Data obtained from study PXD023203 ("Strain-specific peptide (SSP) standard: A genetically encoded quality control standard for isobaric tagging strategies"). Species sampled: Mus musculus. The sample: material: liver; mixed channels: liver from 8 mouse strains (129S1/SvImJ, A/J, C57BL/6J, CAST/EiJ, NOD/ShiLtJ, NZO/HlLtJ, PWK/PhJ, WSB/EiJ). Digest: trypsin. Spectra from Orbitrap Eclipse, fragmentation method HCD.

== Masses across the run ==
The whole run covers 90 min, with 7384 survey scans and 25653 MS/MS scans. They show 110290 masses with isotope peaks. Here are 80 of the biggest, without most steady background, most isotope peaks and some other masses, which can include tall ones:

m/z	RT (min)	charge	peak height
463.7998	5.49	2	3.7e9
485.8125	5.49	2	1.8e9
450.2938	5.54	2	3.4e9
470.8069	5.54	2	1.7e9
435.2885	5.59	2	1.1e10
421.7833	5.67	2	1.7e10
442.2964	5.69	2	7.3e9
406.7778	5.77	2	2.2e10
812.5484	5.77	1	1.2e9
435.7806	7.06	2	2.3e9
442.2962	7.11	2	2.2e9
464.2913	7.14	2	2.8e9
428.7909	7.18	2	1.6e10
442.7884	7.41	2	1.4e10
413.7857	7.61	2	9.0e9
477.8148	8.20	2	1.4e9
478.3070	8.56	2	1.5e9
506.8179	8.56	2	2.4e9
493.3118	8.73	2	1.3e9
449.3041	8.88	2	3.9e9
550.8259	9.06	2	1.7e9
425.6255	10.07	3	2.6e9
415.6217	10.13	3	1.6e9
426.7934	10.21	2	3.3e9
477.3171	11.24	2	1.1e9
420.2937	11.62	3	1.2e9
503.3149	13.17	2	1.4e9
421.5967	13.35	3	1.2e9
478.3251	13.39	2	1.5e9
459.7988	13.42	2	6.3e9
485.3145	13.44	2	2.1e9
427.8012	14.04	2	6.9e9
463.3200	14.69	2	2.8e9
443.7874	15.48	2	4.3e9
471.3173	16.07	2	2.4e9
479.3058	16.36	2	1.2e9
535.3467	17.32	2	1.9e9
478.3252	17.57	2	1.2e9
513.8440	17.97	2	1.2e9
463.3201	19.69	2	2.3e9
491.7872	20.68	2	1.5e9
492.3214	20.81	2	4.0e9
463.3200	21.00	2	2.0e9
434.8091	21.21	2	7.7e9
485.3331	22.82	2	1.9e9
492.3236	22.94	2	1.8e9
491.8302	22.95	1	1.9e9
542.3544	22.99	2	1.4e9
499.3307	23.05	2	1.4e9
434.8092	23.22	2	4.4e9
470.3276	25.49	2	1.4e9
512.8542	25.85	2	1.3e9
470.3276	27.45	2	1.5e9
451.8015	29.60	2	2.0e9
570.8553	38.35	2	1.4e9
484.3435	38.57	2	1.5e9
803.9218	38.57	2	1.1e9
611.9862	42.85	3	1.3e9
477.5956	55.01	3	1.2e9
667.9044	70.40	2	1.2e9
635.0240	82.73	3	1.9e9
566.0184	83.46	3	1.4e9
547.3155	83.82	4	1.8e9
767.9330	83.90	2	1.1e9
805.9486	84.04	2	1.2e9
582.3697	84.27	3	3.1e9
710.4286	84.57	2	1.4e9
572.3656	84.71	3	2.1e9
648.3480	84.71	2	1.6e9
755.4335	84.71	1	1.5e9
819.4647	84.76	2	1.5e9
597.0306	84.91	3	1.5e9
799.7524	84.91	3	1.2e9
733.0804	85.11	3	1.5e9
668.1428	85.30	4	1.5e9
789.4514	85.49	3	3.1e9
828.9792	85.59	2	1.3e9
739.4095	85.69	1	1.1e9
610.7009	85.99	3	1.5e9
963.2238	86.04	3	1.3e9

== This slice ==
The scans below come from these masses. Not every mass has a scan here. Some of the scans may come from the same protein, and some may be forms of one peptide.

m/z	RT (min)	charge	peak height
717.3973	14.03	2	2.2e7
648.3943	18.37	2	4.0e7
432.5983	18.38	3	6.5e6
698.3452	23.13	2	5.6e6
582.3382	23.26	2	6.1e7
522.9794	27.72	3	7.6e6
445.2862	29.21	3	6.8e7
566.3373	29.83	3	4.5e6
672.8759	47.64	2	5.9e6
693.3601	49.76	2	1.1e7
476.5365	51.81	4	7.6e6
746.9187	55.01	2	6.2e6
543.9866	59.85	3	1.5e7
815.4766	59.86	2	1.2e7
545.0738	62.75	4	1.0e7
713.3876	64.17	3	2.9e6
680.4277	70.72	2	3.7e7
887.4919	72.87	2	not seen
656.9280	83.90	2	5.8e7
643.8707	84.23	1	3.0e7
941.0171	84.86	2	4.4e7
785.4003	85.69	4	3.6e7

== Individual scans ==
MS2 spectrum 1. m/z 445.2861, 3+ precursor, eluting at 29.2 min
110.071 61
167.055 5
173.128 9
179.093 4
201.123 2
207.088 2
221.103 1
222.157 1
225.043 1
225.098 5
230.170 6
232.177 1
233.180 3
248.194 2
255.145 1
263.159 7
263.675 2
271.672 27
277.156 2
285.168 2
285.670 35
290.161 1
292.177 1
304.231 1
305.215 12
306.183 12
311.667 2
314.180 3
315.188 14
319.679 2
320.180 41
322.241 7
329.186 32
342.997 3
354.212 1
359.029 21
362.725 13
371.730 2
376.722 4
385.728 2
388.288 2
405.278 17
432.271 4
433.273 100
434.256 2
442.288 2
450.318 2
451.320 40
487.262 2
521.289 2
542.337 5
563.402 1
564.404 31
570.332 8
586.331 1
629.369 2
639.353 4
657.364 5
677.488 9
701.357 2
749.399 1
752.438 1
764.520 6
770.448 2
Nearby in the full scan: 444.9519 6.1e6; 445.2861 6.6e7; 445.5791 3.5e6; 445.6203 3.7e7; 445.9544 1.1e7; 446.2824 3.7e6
Explained peaks:
451.32,y1
564.40,y2
677.49,y3
764.52,y4
433.27,b2
570.33,b3
285.67,b3(2+)
657.36,b4
329.19,b4(2+)
770.45,b5
385.73,b5(2+)
442.29,y5-H2O(2+)
639.35,b4-H2O
320.18,b4-H2O(2+)
752.44,b5-H2O
376.72,b5-H2O(2+)
405.28,a2
542.34,a3
629.37,a4
173.13,SL-CO internal
201.12,SL internal
207.09,HS-H2O internal
225.10,HS internal
110.07,H immonium
305.22,tag ion
Rank 1: [TMTpro]-AGHSLIK[TMTpro]
Assignment confidence: 0.95
Competing matches: n/a
Protein: Unconventional myosin-Ib (Myo1b, P46735)

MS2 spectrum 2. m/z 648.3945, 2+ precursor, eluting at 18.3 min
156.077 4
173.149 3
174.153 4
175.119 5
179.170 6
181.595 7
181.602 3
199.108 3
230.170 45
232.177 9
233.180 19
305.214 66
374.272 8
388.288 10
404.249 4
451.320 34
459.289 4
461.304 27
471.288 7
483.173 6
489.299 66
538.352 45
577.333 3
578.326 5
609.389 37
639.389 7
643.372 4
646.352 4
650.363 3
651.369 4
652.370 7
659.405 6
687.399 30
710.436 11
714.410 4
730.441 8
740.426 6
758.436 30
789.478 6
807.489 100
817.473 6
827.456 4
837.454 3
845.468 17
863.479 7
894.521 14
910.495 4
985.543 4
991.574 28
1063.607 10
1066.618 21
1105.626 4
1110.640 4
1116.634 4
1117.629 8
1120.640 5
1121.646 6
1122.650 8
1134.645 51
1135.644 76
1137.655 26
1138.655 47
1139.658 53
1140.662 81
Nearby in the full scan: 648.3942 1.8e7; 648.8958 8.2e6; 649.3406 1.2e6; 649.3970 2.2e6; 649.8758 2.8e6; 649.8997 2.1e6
Explained peaks:
451.32,y1
538.35,y2
609.39,y3
710.44,y4
807.49,y5
404.25,y5(2+)
894.52,y6
489.30,b2
687.40,b4
758.44,b5
845.47,b6
789.48,y5-H2O
471.29,b2-H2O
740.43,b5-H2O
827.46,b6-H2O
374.27,a1
461.30,a2
659.41,a4
730.44,a5
817.47,a6
639.39,p-H2O(2+)
305.21,tag ion
Rank 1: [TMTpro]-PSPTASK[TMTpro]
Assignment confidence: 0.99
Competing matches: n/a
Protein: Thioredoxin-dependent peroxide reductase, mitochondrial (Prdx3, P20108)

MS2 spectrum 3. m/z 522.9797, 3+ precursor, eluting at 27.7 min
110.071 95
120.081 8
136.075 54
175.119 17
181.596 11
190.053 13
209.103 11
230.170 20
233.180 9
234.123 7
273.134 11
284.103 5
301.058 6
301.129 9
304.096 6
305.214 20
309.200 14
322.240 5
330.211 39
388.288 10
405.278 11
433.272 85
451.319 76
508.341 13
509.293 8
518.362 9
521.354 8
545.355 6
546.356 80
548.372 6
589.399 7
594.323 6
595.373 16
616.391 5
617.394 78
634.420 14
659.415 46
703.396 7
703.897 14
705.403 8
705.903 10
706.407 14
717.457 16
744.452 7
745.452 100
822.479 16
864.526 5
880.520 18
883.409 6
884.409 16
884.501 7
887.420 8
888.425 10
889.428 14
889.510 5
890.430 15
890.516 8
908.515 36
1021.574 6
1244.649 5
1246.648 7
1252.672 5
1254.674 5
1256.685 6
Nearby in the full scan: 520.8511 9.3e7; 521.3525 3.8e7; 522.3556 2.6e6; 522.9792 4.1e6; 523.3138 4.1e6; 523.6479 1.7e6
Explained peaks:
451.32,y1
659.42,y3
330.21,y3(2+)
822.48,y4
1021.57,y6
433.27,b1
546.36,b2
617.39,b3
745.45,b4
908.52,b5
405.28,a1
518.36,a2
589.40,a3
717.46,a4
880.52,a5
209.10,HA internal
273.13,YH-CO internal
301.13,YH internal
110.07,H immonium
136.08,Y immonium
305.21,tag ion
Rank 1: [TMTpro]-QLAQYHAK[TMTpro]
Assignment confidence: 0.99
Competing matches: n/a
Protein: 26S proteasome non-ATPase regulatory subunit 2 (Psmd2, Q8VDM4)

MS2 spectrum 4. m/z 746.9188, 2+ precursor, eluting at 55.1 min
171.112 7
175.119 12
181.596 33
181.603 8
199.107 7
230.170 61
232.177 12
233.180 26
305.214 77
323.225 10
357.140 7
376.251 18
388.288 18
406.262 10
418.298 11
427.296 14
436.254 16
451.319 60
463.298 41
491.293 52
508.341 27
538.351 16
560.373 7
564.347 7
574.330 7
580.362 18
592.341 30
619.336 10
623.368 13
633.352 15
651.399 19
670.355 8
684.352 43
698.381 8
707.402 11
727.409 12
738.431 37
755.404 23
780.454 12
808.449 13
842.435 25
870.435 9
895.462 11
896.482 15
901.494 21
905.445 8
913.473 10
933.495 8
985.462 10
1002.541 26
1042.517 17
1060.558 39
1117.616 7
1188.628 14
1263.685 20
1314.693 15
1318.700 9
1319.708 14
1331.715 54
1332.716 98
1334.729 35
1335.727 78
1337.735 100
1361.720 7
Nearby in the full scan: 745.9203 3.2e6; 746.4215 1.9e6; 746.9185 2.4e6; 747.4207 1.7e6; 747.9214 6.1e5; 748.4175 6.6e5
Explained peaks:
451.32,y1
580.36,y2
651.40,y3
738.43,y4
901.49,y5
1002.54,y6
491.29,b1
592.34,b2
755.40,b3
842.44,b4
913.47,b5
1042.52,b6
574.33,b2-H2O
895.46,b5-H2O
463.30,a1
564.35,a2
727.41,a3
305.21,tag ion
Rank 1: [TMTpro]-WTYSAEK[TMTpro]
Assignment confidence: 0.99
Competing matches: n/a
Protein: FGGY carbohydrate kinase domain-containing protein (Fggy, A2AJL3)

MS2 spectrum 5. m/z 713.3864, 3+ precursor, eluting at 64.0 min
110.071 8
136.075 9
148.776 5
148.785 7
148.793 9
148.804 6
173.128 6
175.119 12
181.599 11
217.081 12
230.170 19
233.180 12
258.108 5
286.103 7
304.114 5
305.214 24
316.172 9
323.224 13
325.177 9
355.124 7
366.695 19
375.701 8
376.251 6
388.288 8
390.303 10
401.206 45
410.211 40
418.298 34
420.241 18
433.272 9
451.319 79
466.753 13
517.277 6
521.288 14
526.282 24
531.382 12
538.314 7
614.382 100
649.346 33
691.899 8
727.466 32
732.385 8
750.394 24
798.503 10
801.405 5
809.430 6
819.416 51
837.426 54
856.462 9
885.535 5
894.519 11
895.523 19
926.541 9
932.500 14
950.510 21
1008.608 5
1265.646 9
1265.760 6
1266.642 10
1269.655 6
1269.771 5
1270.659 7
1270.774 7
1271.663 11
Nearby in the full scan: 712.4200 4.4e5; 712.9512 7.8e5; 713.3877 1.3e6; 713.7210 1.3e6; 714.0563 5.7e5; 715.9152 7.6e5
Explained peaks:
451.32,y1
614.38,y2
727.47,y3
798.50,y4
885.54,y5
809.43,y12(2+)
420.24,b1
521.29,b2
649.35,b3
750.39,b4
837.43,b5
950.51,b6
732.39,b4-H2O
819.42,b5-H2O
932.50,b6-H2O
217.08,TD internal
286.10,TDS-H2O internal
304.11,TDS internal
136.08,Y immonium
305.21,tag ion
Rank 1: [TMTpro]-DTQTSITDSSAIYK[TMTpro]
Assignment confidence: 0.99
Competing matches: n/a
Protein: Signal recognition particle receptor subunit beta (Srprb, P47758)

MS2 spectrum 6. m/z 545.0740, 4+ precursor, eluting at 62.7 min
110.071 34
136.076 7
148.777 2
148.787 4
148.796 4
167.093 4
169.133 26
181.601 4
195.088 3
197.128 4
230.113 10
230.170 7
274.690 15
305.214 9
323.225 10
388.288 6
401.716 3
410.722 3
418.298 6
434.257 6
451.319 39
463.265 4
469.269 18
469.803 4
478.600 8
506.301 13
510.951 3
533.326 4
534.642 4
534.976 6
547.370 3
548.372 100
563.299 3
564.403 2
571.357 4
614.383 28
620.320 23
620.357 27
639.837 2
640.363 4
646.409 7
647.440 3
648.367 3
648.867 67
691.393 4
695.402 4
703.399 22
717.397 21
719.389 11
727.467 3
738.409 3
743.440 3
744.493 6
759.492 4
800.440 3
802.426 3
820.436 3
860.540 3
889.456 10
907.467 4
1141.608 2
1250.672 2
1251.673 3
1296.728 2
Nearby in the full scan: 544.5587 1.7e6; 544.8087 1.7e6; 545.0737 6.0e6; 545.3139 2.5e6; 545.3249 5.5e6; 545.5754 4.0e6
Explained peaks: -
Rank 1: unidentified

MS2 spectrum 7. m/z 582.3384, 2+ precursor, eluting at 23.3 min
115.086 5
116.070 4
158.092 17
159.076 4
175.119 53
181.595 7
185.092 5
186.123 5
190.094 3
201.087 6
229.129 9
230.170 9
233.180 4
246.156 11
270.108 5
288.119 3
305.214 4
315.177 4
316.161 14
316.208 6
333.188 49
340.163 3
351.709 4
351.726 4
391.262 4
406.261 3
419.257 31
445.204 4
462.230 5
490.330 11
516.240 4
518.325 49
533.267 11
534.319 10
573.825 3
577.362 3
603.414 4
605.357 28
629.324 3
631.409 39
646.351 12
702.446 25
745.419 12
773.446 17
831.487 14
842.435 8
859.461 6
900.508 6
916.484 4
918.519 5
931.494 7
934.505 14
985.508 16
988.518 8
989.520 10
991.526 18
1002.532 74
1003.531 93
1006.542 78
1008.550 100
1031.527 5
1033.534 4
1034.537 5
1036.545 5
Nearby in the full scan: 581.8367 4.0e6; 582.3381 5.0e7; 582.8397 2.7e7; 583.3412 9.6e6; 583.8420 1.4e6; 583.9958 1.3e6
Explained peaks:
175.12,y1
246.16,y2
333.19,y3
462.23,y4
533.27,y5
646.35,y6
745.42,y7
419.26,b1
518.33,b2
631.41,b3
702.45,b4
831.49,b5
918.52,b6
158.09,y1-NH3
229.13,y2-NH3
315.18,y3-H2O
316.16,y3-NH3
445.20,y4-NH3
516.24,y5-NH3
629.32,y6-NH3
900.51,b6-H2O
391.26,a1
490.33,a2
603.41,a3
573.83,p-NH3(2+)
270.11,AES-H2O internal
288.12,AES internal
305.21,tag ion
Rank 1: [TMTpro]-NVLAESAR
Assignment confidence: 0.99
Competing matches: n/a
Protein: Glutamine amidotransferase-like class 1 domain-containing protein 3, mitochondrial (Gatd3, Q9D172)

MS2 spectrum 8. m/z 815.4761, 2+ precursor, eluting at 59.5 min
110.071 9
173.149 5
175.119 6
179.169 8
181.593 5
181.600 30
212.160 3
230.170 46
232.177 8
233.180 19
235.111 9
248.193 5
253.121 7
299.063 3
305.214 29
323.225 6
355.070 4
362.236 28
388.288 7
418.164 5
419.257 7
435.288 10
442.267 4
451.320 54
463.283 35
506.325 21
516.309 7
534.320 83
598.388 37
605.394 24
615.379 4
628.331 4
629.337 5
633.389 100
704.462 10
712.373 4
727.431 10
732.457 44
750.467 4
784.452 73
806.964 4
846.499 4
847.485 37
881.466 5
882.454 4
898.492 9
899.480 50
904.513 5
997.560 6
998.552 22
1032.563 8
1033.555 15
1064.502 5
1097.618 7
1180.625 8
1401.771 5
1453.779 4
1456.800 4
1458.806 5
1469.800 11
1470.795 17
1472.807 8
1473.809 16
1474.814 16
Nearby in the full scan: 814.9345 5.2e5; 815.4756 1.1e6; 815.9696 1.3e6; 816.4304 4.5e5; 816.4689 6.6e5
Explained peaks:
451.32,y1
598.39,y2
727.43,y3
784.45,y4
898.49,y5
997.56,y6
362.24,b1
463.28,b2
534.32,b3
633.39,b4
732.46,b5
846.50,b6
1032.56,b8
881.47,y5-NH3
516.31,b3-H2O
615.38,b4-H2O
435.29,a2
506.33,a3
605.39,a4
704.46,a5
806.96,p-NH3(2+)
305.21,tag ion
Rank 1: [TMTpro]-GTAVVNGEFK[TMTpro]
Assignment confidence: 0.99
Competing matches: n/a
Protein: Thioredoxin-dependent peroxide reductase, mitochondrial (Prdx3, P20108)

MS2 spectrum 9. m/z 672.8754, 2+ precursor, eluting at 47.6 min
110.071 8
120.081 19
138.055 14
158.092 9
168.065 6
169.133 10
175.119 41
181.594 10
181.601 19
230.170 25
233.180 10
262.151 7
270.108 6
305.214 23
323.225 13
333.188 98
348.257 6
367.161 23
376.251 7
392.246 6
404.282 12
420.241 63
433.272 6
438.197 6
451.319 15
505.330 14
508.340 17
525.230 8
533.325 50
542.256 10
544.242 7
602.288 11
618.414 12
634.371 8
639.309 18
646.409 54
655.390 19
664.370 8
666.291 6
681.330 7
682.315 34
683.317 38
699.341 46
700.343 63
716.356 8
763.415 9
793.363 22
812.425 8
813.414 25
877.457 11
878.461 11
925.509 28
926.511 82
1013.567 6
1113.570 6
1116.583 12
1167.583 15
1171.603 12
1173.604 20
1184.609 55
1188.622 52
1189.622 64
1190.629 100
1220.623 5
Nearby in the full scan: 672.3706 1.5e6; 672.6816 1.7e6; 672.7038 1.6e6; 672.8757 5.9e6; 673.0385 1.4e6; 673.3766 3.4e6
Explained peaks:
175.12,y1
262.15,y2
333.19,y3
602.29,y6
699.34,y7
812.43,y8
925.51,y9
420.24,b1
533.33,b2
646.41,b3
158.09,y1-NH3
681.33,y7-H2O
682.32,y7-NH3
392.25,a1
505.33,a2
618.41,a3
270.11,PGD internal
367.16,PPGD internal
438.20,PPGDA internal
525.23,PPGDAS internal
305.21,tag ion
Rank 1: [TMTpro]-DLLPPGDASR
Assignment confidence: 0.75
Competing matches: something unlisted (prob. 0.25)

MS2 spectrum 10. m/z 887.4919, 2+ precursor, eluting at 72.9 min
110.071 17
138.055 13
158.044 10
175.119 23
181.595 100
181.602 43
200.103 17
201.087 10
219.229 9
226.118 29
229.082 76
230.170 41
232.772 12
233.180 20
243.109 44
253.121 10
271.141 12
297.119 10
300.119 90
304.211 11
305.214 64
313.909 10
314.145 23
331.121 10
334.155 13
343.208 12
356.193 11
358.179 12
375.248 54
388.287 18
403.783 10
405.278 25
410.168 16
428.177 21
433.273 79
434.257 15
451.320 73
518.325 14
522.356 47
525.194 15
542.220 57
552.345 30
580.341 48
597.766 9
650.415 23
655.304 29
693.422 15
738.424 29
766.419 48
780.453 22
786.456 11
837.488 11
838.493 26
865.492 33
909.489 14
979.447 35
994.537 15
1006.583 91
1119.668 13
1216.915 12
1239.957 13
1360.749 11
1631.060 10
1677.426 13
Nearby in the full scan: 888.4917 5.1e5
Explained peaks:
451.32,y1
693.42,y3
780.45,y4
909.49,y5
433.27,b1
580.34,b2
766.42,b3
865.49,b4
994.54,b5
405.28,a1
552.35,a2
738.42,a3
837.49,a4
305.21,tag ion
Rank 1: [TMTpro]-QFWVESNQK[TMTpro]
Assignment confidence: 0.99
Competing matches: n/a
Protein: Cytochrome P450 4V2 (Cyp4v2, Q9DBW0)

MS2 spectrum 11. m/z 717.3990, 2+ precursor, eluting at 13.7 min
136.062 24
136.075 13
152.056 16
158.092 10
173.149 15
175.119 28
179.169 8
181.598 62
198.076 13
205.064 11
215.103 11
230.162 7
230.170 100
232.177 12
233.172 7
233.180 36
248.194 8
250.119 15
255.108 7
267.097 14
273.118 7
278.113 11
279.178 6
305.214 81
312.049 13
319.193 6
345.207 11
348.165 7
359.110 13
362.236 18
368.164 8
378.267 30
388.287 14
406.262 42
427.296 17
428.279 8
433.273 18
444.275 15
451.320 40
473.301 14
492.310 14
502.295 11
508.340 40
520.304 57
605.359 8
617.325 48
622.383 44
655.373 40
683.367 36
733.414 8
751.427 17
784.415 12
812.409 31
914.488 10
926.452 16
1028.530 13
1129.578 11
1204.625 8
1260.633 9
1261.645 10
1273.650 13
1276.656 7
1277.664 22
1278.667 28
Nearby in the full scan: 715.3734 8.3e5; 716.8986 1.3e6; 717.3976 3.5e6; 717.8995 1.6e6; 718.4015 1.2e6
Explained peaks: -
Rank 1: unassigned

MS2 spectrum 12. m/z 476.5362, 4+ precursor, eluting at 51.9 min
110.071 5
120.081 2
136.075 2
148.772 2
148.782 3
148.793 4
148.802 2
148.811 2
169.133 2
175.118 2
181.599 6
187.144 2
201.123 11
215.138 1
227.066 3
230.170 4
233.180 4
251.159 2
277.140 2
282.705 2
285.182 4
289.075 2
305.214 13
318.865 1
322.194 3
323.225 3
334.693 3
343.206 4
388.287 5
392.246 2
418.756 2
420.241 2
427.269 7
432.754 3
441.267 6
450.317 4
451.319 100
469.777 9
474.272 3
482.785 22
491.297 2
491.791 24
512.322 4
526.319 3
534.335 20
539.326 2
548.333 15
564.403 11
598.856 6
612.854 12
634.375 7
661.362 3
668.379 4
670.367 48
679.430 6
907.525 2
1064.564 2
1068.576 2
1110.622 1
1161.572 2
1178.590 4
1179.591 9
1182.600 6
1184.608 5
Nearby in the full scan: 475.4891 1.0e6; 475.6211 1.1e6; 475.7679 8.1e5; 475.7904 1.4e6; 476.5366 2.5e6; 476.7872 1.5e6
Explained peaks:
451.32,y1
564.40,y2
282.71,y2(2+)
679.43,y3
392.25,b1
343.21,b3(2+)
441.27,b5(2+)
491.79,b6(2+)
548.33,b7(2+)
612.85,b8(2+)
670.37,b9(2+)
668.38,b3-NH3
334.69,b3-NH3(2+)
432.75,b5-NH3(2+)
482.79,b6-H2O(2+)
539.33,b7-H2O(2+)
661.36,b9-H2O(2+)
187.14,TL-CO internal
201.12,VT internal
215.14,TL internal
110.07,H immonium
305.21,tag ion
Rank 1: [TMTpro]-SHRPVTLEDLK[TMTpro]
Assignment confidence: 0.99
Competing matches: n/a
Protein: Cytochrome P450 4V2 (Cyp4v2, Q9DBW0)

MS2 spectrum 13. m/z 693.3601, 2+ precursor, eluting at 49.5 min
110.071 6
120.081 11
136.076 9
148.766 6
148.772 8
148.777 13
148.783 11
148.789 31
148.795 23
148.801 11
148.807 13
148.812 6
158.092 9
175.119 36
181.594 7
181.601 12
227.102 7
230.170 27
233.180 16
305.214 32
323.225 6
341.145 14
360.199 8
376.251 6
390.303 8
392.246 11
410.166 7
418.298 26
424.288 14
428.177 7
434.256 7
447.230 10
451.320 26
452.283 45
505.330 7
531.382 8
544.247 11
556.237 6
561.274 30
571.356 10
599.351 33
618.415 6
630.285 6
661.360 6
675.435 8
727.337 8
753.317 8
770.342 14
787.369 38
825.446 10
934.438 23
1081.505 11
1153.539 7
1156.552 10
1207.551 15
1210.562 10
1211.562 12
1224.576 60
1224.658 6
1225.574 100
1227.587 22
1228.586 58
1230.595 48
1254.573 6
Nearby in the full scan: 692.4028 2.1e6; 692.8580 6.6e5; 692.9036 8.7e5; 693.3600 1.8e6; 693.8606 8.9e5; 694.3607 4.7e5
Explained peaks:
175.12,y1
360.20,y3
447.23,y4
561.27,y5
787.37,y7
934.44,y8
452.28,b1
599.35,b2
825.45,b4
158.09,y1-NH3
544.25,y5-NH3
770.34,y7-NH3
424.29,a1
571.36,a2
341.15,PEN internal
428.18,PENS internal
556.24,PENSQ internal
120.08,F immonium
305.21,tag ion
Rank 1: [TMTpro]-FFPENSQGR
Assignment confidence: 0.99
Competing matches: n/a
Protein: Cytochrome P450 4V2 (Cyp4v2, Q9DBW0)

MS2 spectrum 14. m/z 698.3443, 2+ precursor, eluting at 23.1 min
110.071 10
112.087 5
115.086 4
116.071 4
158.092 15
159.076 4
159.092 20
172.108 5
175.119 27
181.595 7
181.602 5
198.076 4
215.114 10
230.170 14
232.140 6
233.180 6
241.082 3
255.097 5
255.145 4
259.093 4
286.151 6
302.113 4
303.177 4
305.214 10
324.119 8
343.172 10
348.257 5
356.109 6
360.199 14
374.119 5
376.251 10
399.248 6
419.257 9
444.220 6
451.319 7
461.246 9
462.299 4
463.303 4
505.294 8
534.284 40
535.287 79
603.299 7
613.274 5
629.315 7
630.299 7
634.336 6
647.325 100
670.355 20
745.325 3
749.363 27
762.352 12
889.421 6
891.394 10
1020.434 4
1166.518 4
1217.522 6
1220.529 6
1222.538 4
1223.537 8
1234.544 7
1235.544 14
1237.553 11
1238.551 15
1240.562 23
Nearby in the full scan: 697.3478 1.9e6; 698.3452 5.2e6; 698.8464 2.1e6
Explained peaks:
175.12,y1
232.14,y2
303.18,y3
360.20,y4
461.25,y5
647.33,y6
762.35,y7
891.39,y8
1020.43,y9
376.25,b1
505.29,b2
634.34,b3
749.36,b4
158.09,y1-NH3
215.11,y2-NH3
286.15,y3-NH3
343.17,y4-NH3
444.22,y5-NH3
629.32,y6-H2O
630.30,y6-NH3
745.33,y7-NH3
348.26,a1
159.08,TG internal
241.08,EE-H2O internal
259.09,EE internal
302.11,DW internal
356.11,EED-H2O internal
374.12,EED internal
112.09,R-NH3 immonium
159.09,W immonium
305.21,tag ion
Rank 1: [TMTpro]-AEEDWTGAGR
Assignment confidence: 0.99
Competing matches: n/a
Protein: Cytochrome P450 4V2 (Cyp4v2, Q9DBW0)

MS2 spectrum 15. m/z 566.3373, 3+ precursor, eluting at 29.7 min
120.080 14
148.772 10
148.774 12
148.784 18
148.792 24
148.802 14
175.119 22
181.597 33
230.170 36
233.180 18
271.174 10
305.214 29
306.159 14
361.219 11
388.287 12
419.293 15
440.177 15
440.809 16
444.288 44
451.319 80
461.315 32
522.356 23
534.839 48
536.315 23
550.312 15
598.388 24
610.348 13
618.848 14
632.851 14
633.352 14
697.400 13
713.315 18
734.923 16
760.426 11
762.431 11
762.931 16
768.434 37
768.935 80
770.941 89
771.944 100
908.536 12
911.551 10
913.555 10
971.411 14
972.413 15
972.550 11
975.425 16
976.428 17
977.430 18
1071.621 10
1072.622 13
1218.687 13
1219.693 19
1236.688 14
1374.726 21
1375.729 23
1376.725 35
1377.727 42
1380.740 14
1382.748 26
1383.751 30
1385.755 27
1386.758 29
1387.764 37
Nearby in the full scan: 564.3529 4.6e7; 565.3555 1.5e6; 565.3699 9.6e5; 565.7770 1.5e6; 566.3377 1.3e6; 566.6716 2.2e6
Explained peaks:
451.32,y1
598.39,y2
1236.69,y9
618.85,y9(2+)
461.32,b1
550.31,b8(2+)
1218.69,y9-H2O
271.17,b2-NH3(2+)
120.08,F immonium
305.21,tag ion
1219.69,y9-H2O+i
Rank 1: [TMTpro]-RPPTAGSQFK[TMTpro]
Assignment confidence: 0.90
Competing matches: n/a
Protein: Unconventional myosin-Ib (Myo1b, P46735)

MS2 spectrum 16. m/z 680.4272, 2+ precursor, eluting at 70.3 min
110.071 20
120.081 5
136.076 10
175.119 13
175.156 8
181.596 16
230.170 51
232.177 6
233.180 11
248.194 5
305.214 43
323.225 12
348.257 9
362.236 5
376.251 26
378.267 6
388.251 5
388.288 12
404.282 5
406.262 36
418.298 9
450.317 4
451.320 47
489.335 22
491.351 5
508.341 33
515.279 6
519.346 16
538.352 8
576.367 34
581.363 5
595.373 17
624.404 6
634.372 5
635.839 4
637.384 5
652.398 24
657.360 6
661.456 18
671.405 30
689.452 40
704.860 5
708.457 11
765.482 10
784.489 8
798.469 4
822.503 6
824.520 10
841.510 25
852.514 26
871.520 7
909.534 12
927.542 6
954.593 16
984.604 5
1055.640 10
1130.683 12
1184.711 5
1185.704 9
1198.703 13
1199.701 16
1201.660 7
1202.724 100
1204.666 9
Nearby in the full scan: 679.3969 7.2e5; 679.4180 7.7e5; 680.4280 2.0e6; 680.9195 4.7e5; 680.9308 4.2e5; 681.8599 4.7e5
Explained peaks:
451.32,y1
538.35,y2
595.37,y3
708.46,y4
871.52,y5
984.60,y6
376.25,b1
489.34,b2
652.40,b3
765.48,b4
822.50,b5
909.53,b6
348.26,a1
624.40,a3
136.08,Y immonium
305.21,tag ion
Rank 1: [TMTpro]-ALYLGSK[TMTpro]
Assignment confidence: 0.99
Competing matches: n/a
Protein: Cathepsin O (Ctso, Q8BM88)

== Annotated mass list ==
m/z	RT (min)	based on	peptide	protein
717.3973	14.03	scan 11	unlabelled	-
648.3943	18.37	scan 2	[TMTpro]-PSPTASK[TMTpro]	Prdx3
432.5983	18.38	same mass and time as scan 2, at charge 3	[TMTpro]-PSPTASK[TMTpro]	Prdx3
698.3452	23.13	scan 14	[TMTpro]-AEEDWTGAGR	Cyp4v2
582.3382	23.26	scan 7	[TMTpro]-NVLAESAR	Gatd3
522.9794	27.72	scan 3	[TMTpro]-QLAQYHAK[TMTpro]	Psmd2
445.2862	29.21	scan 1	[TMTpro]-AGHSLIK[TMTpro]	Myo1b
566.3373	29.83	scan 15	[TMTpro]-RPPTAGSQFK[TMTpro]	Myo1b
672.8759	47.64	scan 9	[TMTpro]-DLLPPGDASR (uncertain)	-
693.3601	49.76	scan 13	[TMTpro]-FFPENSQGR	Cyp4v2
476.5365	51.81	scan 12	[TMTpro]-SHRPVTLEDLK[TMTpro]	Cyp4v2
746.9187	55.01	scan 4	[TMTpro]-WTYSAEK[TMTpro]	Fggy
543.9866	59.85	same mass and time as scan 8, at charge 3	[TMTpro]-GTAVVNGEFK[TMTpro]	Prdx3
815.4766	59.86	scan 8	[TMTpro]-GTAVVNGEFK[TMTpro]	Prdx3
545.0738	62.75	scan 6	unlabelled	-
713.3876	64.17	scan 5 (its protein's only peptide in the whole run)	[TMTpro]-DTQTSITDSSAIYK[TMTpro]	Srprb (rests on one peptide)
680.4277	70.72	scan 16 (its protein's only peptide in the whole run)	[TMTpro]-ALYLGSK[TMTpro]	Ctso (rests on one peptide)
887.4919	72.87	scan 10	[TMTpro]-QFWVESNQK[TMTpro]	Cyp4v2
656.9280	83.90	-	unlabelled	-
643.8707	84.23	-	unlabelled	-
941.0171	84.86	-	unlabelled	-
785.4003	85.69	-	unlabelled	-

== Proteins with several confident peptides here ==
- Scans 1 and 15: 2 peptides of Unconventional myosin-Ib (Myo1b, P46735). These scans cover residues 545-551 and 566-575 of its 1107 residues.
- Scans 2 and 8: 2 peptides of Thioredoxin-dependent peroxide reductase, mitochondrial (Prdx3, P20108). These scans cover residues 75-84 and 243-249 of its 257 residues.
- Scans 10, 12, 13 and 14: 4 peptides of Cytochrome P450 4V2 (Cyp4v2, Q9DBW0). These scans cover residues 278-287, 366-376, 444-452 and 487-495 of its 525 residues.